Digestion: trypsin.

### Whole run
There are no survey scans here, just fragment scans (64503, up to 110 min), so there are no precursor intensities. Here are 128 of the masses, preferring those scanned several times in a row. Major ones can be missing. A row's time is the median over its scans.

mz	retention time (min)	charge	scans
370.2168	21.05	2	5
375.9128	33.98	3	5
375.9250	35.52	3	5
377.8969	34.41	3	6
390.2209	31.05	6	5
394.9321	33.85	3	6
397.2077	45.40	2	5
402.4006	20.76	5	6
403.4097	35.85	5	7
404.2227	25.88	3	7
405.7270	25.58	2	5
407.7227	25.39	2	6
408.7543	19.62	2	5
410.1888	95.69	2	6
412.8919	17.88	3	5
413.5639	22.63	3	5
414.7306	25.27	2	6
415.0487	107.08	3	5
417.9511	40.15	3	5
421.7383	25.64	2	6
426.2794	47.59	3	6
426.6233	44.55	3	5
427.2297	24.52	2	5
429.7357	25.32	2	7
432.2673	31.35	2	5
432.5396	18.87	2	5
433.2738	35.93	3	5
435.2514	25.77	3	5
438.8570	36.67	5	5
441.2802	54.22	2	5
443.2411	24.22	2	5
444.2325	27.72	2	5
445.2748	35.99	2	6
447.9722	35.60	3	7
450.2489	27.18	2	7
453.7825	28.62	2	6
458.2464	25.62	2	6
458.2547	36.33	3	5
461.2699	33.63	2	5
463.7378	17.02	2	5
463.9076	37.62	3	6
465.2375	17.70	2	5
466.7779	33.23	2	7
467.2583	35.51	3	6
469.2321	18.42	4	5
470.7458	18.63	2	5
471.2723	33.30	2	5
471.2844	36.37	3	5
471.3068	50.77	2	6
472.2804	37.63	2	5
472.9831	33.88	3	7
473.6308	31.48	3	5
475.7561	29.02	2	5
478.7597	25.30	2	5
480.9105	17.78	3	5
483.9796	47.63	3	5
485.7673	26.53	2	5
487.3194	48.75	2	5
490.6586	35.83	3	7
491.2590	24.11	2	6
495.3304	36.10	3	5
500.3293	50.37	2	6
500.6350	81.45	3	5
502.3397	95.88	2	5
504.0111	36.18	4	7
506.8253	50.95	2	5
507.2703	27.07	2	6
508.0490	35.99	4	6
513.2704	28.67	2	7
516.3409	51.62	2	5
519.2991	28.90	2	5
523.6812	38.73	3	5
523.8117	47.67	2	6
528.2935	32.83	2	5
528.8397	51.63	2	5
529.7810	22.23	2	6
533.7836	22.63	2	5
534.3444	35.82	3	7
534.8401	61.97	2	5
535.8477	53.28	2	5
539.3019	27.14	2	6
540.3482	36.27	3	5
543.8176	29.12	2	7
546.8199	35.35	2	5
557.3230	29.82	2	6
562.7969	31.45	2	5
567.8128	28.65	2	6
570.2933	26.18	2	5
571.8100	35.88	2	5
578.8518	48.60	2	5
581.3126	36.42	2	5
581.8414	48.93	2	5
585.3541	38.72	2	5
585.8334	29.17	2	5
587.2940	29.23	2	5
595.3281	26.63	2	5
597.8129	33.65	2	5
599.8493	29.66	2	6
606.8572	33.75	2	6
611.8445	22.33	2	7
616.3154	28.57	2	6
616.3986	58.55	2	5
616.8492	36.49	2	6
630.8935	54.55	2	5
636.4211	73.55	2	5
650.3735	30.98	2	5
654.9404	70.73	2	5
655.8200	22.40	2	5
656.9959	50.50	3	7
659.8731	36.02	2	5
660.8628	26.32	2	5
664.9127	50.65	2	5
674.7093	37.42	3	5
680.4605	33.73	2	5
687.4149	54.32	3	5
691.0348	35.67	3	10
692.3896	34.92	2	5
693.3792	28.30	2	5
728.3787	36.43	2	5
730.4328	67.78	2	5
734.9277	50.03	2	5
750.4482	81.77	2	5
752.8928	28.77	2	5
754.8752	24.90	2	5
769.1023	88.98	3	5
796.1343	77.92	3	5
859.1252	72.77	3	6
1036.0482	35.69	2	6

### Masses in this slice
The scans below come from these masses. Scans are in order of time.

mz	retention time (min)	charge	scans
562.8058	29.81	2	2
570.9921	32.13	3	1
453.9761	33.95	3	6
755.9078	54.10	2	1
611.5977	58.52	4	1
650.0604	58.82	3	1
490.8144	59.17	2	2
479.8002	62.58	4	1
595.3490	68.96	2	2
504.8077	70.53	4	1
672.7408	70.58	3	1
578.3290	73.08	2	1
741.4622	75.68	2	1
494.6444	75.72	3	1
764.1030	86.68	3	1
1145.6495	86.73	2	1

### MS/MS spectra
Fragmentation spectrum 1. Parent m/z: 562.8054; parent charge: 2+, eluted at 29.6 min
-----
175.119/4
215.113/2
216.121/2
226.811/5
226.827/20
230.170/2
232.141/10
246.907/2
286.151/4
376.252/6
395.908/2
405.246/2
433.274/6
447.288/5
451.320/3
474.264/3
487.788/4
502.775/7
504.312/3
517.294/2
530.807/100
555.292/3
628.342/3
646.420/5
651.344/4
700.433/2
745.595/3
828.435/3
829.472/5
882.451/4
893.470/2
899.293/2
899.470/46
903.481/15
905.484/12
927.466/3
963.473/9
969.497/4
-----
Assignments: {"y(1)": 175.119, "y(2)-NH3": 215.113, "y(2)": 232.141, "b(1)": 433.274, "y(4)": 474.264, "b(2)": 504.312, "parent-CH4SO²⁺": 530.807, "y(6)-CH4SO": 628.342, "b(3)": 651.344, "b(4)-CH4SO": 700.433, "b(5)-CH4SO": 829.472, "b(5)": 893.470}
Candidate: (tmtpro)-QAM(ox)IEGR
Est. probability: 90%
Runners-up: none close

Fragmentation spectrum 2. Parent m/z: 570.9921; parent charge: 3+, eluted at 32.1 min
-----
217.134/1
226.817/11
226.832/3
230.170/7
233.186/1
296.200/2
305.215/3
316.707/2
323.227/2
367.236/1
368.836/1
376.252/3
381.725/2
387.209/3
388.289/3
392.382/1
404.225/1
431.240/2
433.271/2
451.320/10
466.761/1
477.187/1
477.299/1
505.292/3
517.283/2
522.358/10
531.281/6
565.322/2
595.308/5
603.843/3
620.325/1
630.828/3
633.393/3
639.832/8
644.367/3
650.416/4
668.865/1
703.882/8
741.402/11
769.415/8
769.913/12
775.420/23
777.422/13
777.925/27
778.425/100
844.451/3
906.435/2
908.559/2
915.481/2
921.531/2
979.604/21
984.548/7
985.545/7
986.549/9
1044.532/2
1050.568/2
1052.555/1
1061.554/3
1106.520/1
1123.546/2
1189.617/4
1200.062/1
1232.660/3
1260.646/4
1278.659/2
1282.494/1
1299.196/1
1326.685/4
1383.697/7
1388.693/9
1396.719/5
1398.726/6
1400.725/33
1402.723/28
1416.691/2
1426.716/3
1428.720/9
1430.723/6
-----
Assignments: {"intact tag": 305.215, "b(1)": 376.252, "y(4)-NH3²⁺": 381.725, "b(4)-NH3²⁺": 387.209, "b(5)²⁺": 431.240, "y(1)": 451.320, "b(6)²⁺": 466.761, "a(2)": 477.299, "b(2)": 505.292, "y(7)-NH3²⁺": 517.283, "y(2)": 522.358, "b(7)²⁺": 531.281, "parent-NH3³⁺": 565.322, "b(8)²⁺": 595.308, "y(8)²⁺": 603.843, "b(9)²⁺": 630.828, "a(3)": 633.393, "b(3)-NH3": 644.367, "y(3)": 650.416, "b(5)-NH3": 844.451, "b(6)-NH3": 915.481, "y(6)": 921.531, "b(7)-NH3": 1044.532, "y(7)": 1050.568, "b(7)": 1061.554, "b(8)": 1189.617, "a(9)": 1232.660, "b(9)": 1260.646}
Candidate: (tmtpro)-AEREAAEQAK(tmtpro)
Est. probability: 99%
Runners-up: none close

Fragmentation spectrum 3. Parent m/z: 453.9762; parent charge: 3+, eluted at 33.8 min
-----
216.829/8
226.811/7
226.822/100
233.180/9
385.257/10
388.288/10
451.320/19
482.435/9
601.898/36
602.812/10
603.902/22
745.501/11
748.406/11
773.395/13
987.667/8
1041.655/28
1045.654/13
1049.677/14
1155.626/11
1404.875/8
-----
Assignments: no assignments
Candidate: none found

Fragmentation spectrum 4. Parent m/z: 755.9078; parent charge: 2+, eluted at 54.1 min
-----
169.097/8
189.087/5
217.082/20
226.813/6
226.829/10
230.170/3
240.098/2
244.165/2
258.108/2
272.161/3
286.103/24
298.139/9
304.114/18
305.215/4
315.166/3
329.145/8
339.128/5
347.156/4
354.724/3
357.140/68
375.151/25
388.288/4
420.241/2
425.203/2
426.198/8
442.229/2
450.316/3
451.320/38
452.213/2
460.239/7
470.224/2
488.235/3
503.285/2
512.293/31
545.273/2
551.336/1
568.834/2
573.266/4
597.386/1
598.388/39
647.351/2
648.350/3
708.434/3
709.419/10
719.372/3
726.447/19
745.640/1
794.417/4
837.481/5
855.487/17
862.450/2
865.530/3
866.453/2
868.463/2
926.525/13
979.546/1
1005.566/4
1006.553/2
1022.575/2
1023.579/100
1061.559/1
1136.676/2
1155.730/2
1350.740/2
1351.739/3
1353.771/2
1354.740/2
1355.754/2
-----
Assignments: {"internal-PA": 169.097, "a(2)": 189.087, "b(2)": 217.082, "internal-EQ-H2O": 240.098, "internal-EQ": 258.108, "internal-SAI": 272.161, "b(3)-H2O": 286.103, "internal-PAE": 298.139, "b(3)": 304.114, "intact tag": 305.215, "internal-AEQ": 329.145, "a(4)": 347.156, "b(4)-H2O": 357.140, "b(4)": 375.151, "internal-PAEQ": 426.198, "y(1)": 451.320, "a(5)": 460.239, "b(5)-H2O": 470.224, "b(5)": 488.235, "y(6)-H2O²⁺": 503.285, "y(6)²⁺": 512.293, "y(7)²⁺": 568.834, "internal-PAEQF": 573.266, "y(2)": 598.388, "y(3)-H2O": 708.434, "y(3)-NH3": 709.419, "y(3)": 726.447, "y(4)-H2O": 837.481, "y(4)": 855.487, "y(5)": 926.525, "y(6)-H2O": 1005.566, "y(6)-NH3": 1006.553, "y(6)": 1023.579}
Candidate: SESAIPAEQFK(tmtpro)
Est. probability: 99%
Runners-up: none close

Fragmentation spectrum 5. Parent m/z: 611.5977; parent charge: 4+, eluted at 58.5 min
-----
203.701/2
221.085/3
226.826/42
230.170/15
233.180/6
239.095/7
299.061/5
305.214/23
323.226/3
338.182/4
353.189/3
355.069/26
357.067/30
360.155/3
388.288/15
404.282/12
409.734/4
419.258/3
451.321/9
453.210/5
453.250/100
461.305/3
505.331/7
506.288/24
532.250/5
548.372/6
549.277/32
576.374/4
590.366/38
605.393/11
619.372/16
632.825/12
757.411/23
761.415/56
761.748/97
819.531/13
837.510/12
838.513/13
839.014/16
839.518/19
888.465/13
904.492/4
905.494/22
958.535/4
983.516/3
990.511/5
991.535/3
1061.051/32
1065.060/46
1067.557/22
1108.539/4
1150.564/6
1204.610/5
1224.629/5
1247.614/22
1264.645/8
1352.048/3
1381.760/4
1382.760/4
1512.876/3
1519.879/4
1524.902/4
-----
Assignments: {"intact tag": 305.214, "y(2)": 338.182, "y(5)²⁺": 353.189, "internal-PFD": 360.155, "y(6)²⁺": 409.734, "b(2)": 419.258, "y(7)²⁺": 453.250, "b(3)": 506.288, "y(4)-NH3": 532.250, "y(4)": 549.277, "b(6)²⁺": 590.366, "b(4)": 619.372, "y(10)²⁺": 632.825, "y(7)-NH3": 888.465, "y(12)-NH3²⁺": 904.492, "y(7)": 905.494, "y(9)-NH3": 1150.564, "y(10)-NH3": 1247.614, "y(10)": 1264.645}
Candidate: (tmtpro)-GGSLQK(tmtpro)PFDSIRPNYR
Est. probability: 99%
Runners-up: none close

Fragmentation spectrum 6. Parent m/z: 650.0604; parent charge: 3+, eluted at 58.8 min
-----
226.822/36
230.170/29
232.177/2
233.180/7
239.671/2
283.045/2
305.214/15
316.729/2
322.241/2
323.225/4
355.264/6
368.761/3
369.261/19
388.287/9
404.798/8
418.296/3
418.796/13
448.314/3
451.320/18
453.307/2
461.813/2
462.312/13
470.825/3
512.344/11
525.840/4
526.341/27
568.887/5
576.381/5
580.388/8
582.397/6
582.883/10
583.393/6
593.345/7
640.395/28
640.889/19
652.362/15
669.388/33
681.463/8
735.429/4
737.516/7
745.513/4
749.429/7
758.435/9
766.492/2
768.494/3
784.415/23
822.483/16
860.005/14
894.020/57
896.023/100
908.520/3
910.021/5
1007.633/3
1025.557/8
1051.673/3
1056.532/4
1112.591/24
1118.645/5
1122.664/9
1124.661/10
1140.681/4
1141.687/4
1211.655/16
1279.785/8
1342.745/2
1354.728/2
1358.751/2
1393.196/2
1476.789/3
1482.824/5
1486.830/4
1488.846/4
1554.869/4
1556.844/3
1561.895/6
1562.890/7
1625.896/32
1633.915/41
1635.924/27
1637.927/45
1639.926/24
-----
Assignments: {"intact tag": 305.214, "b(1)²⁺": 369.261, "b(2)²⁺": 418.796, "y(1)": 451.320, "b(3)-H2O²⁺": 453.307, "b(3)²⁺": 462.312, "b(4)²⁺": 526.341, "b(5)²⁺": 582.883, "b(6)²⁺": 640.395, "y(2)-NH3": 652.362, "y(2)": 669.388, "b(1)": 737.516, "b(7)²⁺": 749.429, "y(3)": 784.415, "y(5)": 1025.557, "b(4)": 1051.673, "y(6)": 1112.591, "y(7)": 1211.655, "b(6)": 1279.785}
Candidate: (tmtpro)-K(tmtpro)VSQLDW(diox)K(tmtpro)
Est. probability: 90%
Runners-up: none close

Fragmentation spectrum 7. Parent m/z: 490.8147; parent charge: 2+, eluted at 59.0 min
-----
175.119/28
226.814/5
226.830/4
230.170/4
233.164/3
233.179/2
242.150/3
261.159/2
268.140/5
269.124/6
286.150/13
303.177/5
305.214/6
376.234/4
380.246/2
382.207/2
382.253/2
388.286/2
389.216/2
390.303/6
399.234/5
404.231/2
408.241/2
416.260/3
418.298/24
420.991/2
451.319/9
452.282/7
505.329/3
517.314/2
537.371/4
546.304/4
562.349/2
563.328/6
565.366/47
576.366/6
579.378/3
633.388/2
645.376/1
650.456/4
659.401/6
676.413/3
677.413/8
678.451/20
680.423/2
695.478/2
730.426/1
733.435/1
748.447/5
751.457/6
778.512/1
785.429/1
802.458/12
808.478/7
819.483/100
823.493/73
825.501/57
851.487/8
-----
Assignments: no assignments
Candidate: no confident match

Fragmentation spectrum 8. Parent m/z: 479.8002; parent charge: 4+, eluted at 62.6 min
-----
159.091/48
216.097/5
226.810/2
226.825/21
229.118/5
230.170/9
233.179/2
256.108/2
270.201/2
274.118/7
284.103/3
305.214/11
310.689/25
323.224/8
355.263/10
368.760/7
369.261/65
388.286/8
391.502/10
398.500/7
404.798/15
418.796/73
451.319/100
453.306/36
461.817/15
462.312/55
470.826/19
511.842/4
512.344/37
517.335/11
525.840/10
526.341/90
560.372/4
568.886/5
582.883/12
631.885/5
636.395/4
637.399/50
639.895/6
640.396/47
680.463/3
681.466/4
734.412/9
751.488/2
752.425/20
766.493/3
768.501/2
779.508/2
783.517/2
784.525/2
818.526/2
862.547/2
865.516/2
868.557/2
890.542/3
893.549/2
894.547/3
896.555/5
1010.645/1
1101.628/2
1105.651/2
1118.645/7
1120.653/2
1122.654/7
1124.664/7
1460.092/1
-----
Compared with scan 6, this peptide measures about 31.99 Da lighter. Shared peaks include that scan's b(1)²⁺, b(2)²⁺, b(3)²⁺, b(4)²⁺, b(5)²⁺, b(6)²⁺ and y(1). Shifted by that mass: scan 6's y(2) to 637.399, y(3) to 752.425.
Assignments: {"immonium W": 159.091, "internal-SQ": 216.097, "internal-LD": 229.118, "intact tag": 305.214, "y(2)-NH3²⁺": 310.689, "b(1)²⁺": 369.261, "b(2)²⁺": 418.796, "y(1)": 451.319, "b(3)-H2O²⁺": 453.306, "b(3)²⁺": 462.312, "b(4)-H2O²⁺": 517.335, "b(4)²⁺": 526.341, "b(5)²⁺": 582.883, "b(6)-NH3²⁺": 631.885, "y(2)": 637.399, "b(6)²⁺": 640.396, "y(3)-H2O": 734.412, "y(3)": 752.425, "y(4)": 865.516}
Candidate: (tmtpro)-K(tmtpro)VSQLDWK(tmtpro)
Est. probability: 99%
Runners-up: none close

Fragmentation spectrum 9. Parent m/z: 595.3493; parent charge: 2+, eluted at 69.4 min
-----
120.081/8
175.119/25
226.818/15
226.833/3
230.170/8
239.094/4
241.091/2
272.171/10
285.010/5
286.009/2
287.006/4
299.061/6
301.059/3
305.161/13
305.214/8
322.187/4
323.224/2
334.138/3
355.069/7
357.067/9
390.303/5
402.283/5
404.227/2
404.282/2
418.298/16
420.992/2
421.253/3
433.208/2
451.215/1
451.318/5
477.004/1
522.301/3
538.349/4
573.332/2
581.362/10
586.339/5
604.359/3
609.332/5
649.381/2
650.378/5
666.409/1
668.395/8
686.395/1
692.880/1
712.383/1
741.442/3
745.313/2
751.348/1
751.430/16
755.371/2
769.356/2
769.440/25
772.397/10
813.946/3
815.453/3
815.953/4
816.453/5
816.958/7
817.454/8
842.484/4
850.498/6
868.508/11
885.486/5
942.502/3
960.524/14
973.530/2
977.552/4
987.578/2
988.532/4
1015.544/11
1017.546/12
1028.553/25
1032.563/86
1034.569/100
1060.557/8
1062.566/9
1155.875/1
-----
Assignments: {"immonium F": 120.081, "y(1)": 175.119, "y(2)-NH3": 305.161, "intact tag": 305.214, "y(2)": 322.187, "a(1)": 390.303, "y(3)-NH3": 404.227, "b(1)": 418.298, "y(3)": 421.253, "internal-YSTV": 451.215, "y(4)": 522.301, "b(2)": 581.362, "parent-H2O²⁺": 586.339, "y(5)": 609.332, "b(3)-H2O": 650.378, "b(3)": 668.395, "a(4)": 741.442, "b(4)-H2O": 751.430, "y(6)-NH3": 755.371, "b(4)": 769.440, "y(6)": 772.397, "b(5)-H2O": 850.498, "b(5)": 868.508}
Candidate: (tmtpro)-LYSTVFR
Est. probability: 99%
Runners-up: none close

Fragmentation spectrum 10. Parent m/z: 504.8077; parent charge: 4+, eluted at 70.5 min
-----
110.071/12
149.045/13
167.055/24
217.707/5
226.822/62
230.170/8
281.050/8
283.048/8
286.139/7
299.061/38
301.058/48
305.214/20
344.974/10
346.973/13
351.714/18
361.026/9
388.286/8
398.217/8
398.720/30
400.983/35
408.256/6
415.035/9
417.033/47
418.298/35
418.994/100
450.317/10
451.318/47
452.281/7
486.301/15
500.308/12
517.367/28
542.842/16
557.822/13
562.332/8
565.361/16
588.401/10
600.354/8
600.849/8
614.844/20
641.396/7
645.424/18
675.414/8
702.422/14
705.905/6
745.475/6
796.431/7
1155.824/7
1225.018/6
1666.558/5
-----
Assignments: {"immonium H": 110.071, "internal-DLG": 286.139, "intact tag": 305.214, "y(3)²⁺": 351.714, "y(4)²⁺": 408.256, "b(1)": 418.298, "y(1)": 451.318, "y(6)²⁺": 486.301, "parent-H2O⁴⁺": 500.308, "b(2)": 517.367, "y(7)²⁺": 542.842, "y(2)": 565.361, "b(3)": 588.401, "y(8)²⁺": 600.354, "b(4)": 645.424, "y(3)": 702.422, "y(11)-H2O²⁺": 705.905}
Candidate: (tmtpro)-LVAGATDLGVLHNK(tmtpro)
Est. probability: 99%
Runners-up: none close

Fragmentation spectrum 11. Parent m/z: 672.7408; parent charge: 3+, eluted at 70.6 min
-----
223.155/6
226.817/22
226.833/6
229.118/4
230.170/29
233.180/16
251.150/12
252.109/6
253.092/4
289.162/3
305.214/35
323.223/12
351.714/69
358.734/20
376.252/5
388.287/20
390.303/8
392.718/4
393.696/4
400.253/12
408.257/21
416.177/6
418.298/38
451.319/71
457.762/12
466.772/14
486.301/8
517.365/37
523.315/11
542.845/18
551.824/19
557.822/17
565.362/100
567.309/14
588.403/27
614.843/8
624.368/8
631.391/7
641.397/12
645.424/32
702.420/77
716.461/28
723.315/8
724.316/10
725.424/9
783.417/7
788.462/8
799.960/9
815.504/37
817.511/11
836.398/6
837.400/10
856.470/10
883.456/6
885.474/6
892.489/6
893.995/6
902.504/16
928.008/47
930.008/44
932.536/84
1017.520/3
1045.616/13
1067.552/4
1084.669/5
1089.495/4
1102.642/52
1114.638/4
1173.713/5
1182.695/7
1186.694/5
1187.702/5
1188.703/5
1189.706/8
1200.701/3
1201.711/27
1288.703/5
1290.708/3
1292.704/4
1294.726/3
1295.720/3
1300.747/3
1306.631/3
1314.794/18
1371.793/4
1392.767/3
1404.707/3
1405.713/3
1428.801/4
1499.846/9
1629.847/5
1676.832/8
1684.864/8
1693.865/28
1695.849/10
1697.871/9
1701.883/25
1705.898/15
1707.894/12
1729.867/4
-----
Same neutral mass as scan 10, in a different charge state and at about the same time. Shared peaks include that scan's b(4), y(1), y(2), y(3), y(3)²⁺, y(4)²⁺, y(6)²⁺ and y(7)²⁺.
Assignments: {"internal-LH-CO": 223.155, "internal-DL": 229.118, "internal-LH": 251.150, "internal-HN": 252.109, "intact tag": 305.214, "y(3)²⁺": 351.714, "a(1)": 390.303, "y(4)²⁺": 408.257, "b(1)": 418.298, "y(1)": 451.319, "y(6)²⁺": 486.301, "b(2)": 517.365, "y(7)²⁺": 542.845, "y(2)": 565.362, "b(3)": 588.403, "b(4)": 645.424, "y(3)": 702.420, "b(5)": 716.461, "y(13)²⁺": 799.960, "y(4)": 815.504, "b(6)": 817.511, "b(7)": 932.536, "b(8)": 1045.616, "y(7)": 1084.669, "b(9)": 1102.642, "a(10)": 1173.713, "b(10)": 1201.711, "y(9)": 1300.747, "b(11)": 1314.794, "y(10)": 1371.793, "y(11)": 1428.801, "y(12)": 1499.846}
Candidate: (tmtpro)-LVAGATDLGVLHNK(tmtpro)
Est. probability: 99%
Runners-up: none close

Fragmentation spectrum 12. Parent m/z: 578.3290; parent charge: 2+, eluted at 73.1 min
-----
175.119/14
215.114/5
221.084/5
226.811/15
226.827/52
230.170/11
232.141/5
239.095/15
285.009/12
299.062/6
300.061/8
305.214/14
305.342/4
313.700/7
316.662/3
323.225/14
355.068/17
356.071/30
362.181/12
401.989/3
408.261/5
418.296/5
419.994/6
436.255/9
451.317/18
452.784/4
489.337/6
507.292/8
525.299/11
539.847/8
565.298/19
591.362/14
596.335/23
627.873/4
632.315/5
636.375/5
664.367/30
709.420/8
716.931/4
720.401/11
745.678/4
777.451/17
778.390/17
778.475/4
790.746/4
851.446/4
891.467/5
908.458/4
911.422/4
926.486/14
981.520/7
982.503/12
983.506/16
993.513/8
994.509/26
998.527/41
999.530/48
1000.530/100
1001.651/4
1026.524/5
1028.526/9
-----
Assignments: {"y(1)": 175.119, "y(2)-NH3": 215.114, "y(2)": 232.141, "intact tag": 305.214, "y(3)-NH3": 362.181, "a(1)": 408.261, "b(1)": 436.255, "b(2)": 565.298, "y(5)": 591.362, "a(3)": 636.375, "b(3)": 664.367, "y(6)": 720.401, "b(4)": 777.451}
Candidate: (tmtpro)-MEVIFGR
Est. probability: 99%
Runners-up: none close

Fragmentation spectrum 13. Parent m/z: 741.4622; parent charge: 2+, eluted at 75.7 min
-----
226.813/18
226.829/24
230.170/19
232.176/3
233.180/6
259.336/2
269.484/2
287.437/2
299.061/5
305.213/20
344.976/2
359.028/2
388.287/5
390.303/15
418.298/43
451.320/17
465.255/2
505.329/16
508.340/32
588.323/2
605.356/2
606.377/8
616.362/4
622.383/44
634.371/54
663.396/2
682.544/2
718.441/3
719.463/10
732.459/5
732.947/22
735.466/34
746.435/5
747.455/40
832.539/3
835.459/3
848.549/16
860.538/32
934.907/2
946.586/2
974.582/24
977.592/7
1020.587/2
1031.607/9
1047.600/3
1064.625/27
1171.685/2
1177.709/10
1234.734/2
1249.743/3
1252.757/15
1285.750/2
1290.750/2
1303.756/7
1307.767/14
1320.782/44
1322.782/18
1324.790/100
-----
Assignments: {"intact tag": 305.213, "a(1)": 390.303, "b(1)": 418.298, "y(1)": 451.320, "b(2)": 505.329, "y(2)": 508.340, "y(3)-NH3": 605.356, "a(3)": 606.377, "b(3)-H2O": 616.362, "y(3)": 622.383, "b(3)": 634.371, "y(4)-NH3": 718.441, "a(4)": 719.463, "parent-H2O²⁺": 732.459, "parent-NH3²⁺": 732.947, "y(4)": 735.466, "b(4)": 747.455, "a(5)": 832.539, "y(5)": 848.549, "b(5)": 860.538, "a(6)": 946.586, "b(6)": 974.582, "y(6)": 977.592, "b(7)": 1031.607, "y(7)-NH3": 1047.600, "y(7)": 1064.625}
Candidate: (tmtpro)-LSEILNGK(tmtpro)
Est. probability: 99%
Runners-up: none close

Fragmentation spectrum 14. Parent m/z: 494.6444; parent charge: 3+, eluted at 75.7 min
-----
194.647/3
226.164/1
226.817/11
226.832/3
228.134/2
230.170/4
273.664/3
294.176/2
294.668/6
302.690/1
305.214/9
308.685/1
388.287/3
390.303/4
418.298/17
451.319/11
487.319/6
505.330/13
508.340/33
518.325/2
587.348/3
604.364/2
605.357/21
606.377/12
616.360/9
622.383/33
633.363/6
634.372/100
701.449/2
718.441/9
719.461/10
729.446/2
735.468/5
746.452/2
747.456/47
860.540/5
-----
Same neutral mass as scan 13, in a different charge state and at about the same time. Recurring here: scan 13's b(2), b(3), b(4), b(5), y(1), y(2), y(3) and y(4).
Assignments: {"y(1)²⁺": 226.164, "internal-LN": 228.134, "intact tag": 305.214, "a(1)": 390.303, "b(1)": 418.298, "y(1)": 451.319, "b(2)-H2O": 487.319, "b(2)": 505.330, "y(2)": 508.340, "y(3)-NH3": 605.357, "a(3)": 606.377, "b(3)-H2O": 616.360, "y(3)": 622.383, "b(3)": 634.372, "y(4)-NH3": 718.441, "a(4)": 719.461, "b(4)-H2O": 729.446, "y(4)": 735.468, "b(4)": 747.456, "b(5)": 860.540}
Candidate: (tmtpro)-LSEILNGK(tmtpro)
Est. probability: 99%
Runners-up: none close

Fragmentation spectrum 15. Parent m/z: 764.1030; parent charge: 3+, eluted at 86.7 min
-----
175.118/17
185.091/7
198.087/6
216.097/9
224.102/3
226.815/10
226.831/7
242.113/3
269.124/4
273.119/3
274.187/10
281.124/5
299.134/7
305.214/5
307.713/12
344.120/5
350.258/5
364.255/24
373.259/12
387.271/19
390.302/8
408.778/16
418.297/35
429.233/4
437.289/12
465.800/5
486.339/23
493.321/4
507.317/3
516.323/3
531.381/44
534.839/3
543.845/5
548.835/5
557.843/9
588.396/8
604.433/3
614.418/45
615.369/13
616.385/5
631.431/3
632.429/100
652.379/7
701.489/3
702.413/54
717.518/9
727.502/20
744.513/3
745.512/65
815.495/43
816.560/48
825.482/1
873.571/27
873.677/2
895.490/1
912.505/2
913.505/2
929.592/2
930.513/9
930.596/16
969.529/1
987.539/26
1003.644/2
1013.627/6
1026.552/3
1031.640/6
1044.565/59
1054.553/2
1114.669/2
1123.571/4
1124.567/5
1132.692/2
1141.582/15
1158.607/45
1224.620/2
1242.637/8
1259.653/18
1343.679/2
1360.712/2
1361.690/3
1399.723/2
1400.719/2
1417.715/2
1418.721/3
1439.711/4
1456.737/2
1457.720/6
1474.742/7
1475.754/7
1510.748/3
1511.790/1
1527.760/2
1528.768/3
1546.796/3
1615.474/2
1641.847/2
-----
Assignments: {"y(1)": 175.118, "internal-TN-H2O": 198.087, "internal-TN": 216.097, "internal-TNG": 273.119, "y(2)": 274.187, "intact tag": 305.214, "internal-NGGD": 344.120, "y(3)": 387.271, "a(1)": 390.302, "b(1)": 418.297, "internal-LSEV": 429.233, "y(4)": 486.339, "b(2)": 531.381, "a(3)": 604.433, "b(3)-H2O": 614.418, "b(3)": 632.429, "y(6)": 702.413, "a(4)": 717.518, "b(4)-H2O": 727.502, "b(4)": 745.512, "y(7)": 815.495, "b(6)": 873.571, "y(8)-H2O": 912.505, "y(8)-NH3": 913.505, "b(7)": 930.596, "y(9)-H2O": 969.529, "y(9)": 987.539, "a(8)": 1003.644, "b(8)-H2O": 1013.627, "y(10)-H2O": 1026.552, "b(8)": 1031.640, "y(10)": 1044.565, "b(9)-H2O": 1114.669, "b(9)": 1132.692, "y(11)-NH3": 1141.582, "y(11)": 1158.607, "y(12)-NH3": 1242.637, "y(12)": 1259.653, "y(13)-NH3": 1343.679, "y(13)": 1360.712, "y(14)-H2O": 1399.723, "y(14)-H2O+i": 1400.719, "y(14)": 1417.715, "y(14)+i": 1418.721, "y(15)-H2O": 1456.737, "y(15)-NH3": 1457.720, "y(15)": 1474.742, "y(15)+i": 1475.754, "y(16)-H2O": 1527.760, "y(16)-NH3": 1528.768, "y(17)-NH3": 1641.847}
Candidate: (tmtpro)-LLTLAGGTTNGGDLSEVLVR
Est. probability: 85%
Runners-up: (tmtpro)-LITLAGGTTNGGDLSEVIVR (15%)
The I/L forms fit the peaks equally well.

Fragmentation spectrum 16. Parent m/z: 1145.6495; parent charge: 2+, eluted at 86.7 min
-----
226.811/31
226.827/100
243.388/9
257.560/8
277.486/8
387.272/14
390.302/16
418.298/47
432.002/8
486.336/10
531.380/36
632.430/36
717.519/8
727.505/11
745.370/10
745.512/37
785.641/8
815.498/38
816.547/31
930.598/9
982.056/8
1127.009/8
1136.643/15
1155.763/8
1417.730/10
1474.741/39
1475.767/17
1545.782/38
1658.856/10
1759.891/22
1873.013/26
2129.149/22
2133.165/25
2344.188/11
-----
Same neutral mass as scan 15, at another charge and at about the same time. The peaks in common include scan 15's b(3), b(4), b(7), y(3), y(4), y(7), y(14) and y(15).
Assignments: {"y(3)": 387.272, "a(1)": 390.302, "b(1)": 418.298, "y(4)": 486.336, "b(2)": 531.380, "b(3)": 632.430, "a(4)": 717.519, "b(4)-H2O": 727.505, "b(4)": 745.512, "y(7)": 815.498, "b(5)": 816.547, "b(7)": 930.598, "parent-H2O²⁺": 1136.643, "y(14)": 1417.730, "y(15)": 1474.741, "y(16)": 1545.782, "y(17)": 1658.856, "y(18)": 1759.891, "y(19)": 1873.013}
Candidate: (tmtpro)-LLTLAGGTTNGGDLSEVLVR
Est. probability: 85%
Runners-up: (tmtpro)-LITLAGGTTNGGDLSEVIVR (15%)
The I/L forms fit the peaks equally well.

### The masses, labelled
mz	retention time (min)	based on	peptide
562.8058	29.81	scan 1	(tmtpro)-QAM(ox)IEGR
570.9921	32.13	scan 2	(tmtpro)-AEREAAEQAK(tmtpro)
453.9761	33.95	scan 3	not assigned
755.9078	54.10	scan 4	SESAIPAEQFK(tmtpro)
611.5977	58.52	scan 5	(tmtpro)-GGSLQK(tmtpro)PFDSIRPNYR
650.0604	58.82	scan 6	(tmtpro)-K(tmtpro)VSQLDW(diox)K(tmtpro)
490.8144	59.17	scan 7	not assigned
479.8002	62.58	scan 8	(tmtpro)-K(tmtpro)VSQLDWK(tmtpro)
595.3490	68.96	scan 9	(tmtpro)-LYSTVFR
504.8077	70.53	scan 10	(tmtpro)-LVAGATDLGVLHNK(tmtpro)
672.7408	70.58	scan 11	(tmtpro)-LVAGATDLGVLHNK(tmtpro)
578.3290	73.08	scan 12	(tmtpro)-MEVIFGR
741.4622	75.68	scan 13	(tmtpro)-LSEILNGK(tmtpro)
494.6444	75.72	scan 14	(tmtpro)-LSEILNGK(tmtpro)
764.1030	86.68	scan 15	(tmtpro)-LLTLAGGTTNGGDLSEVLVR
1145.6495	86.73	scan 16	(tmtpro)-LLTLAGGTTNGGDLSEVLVR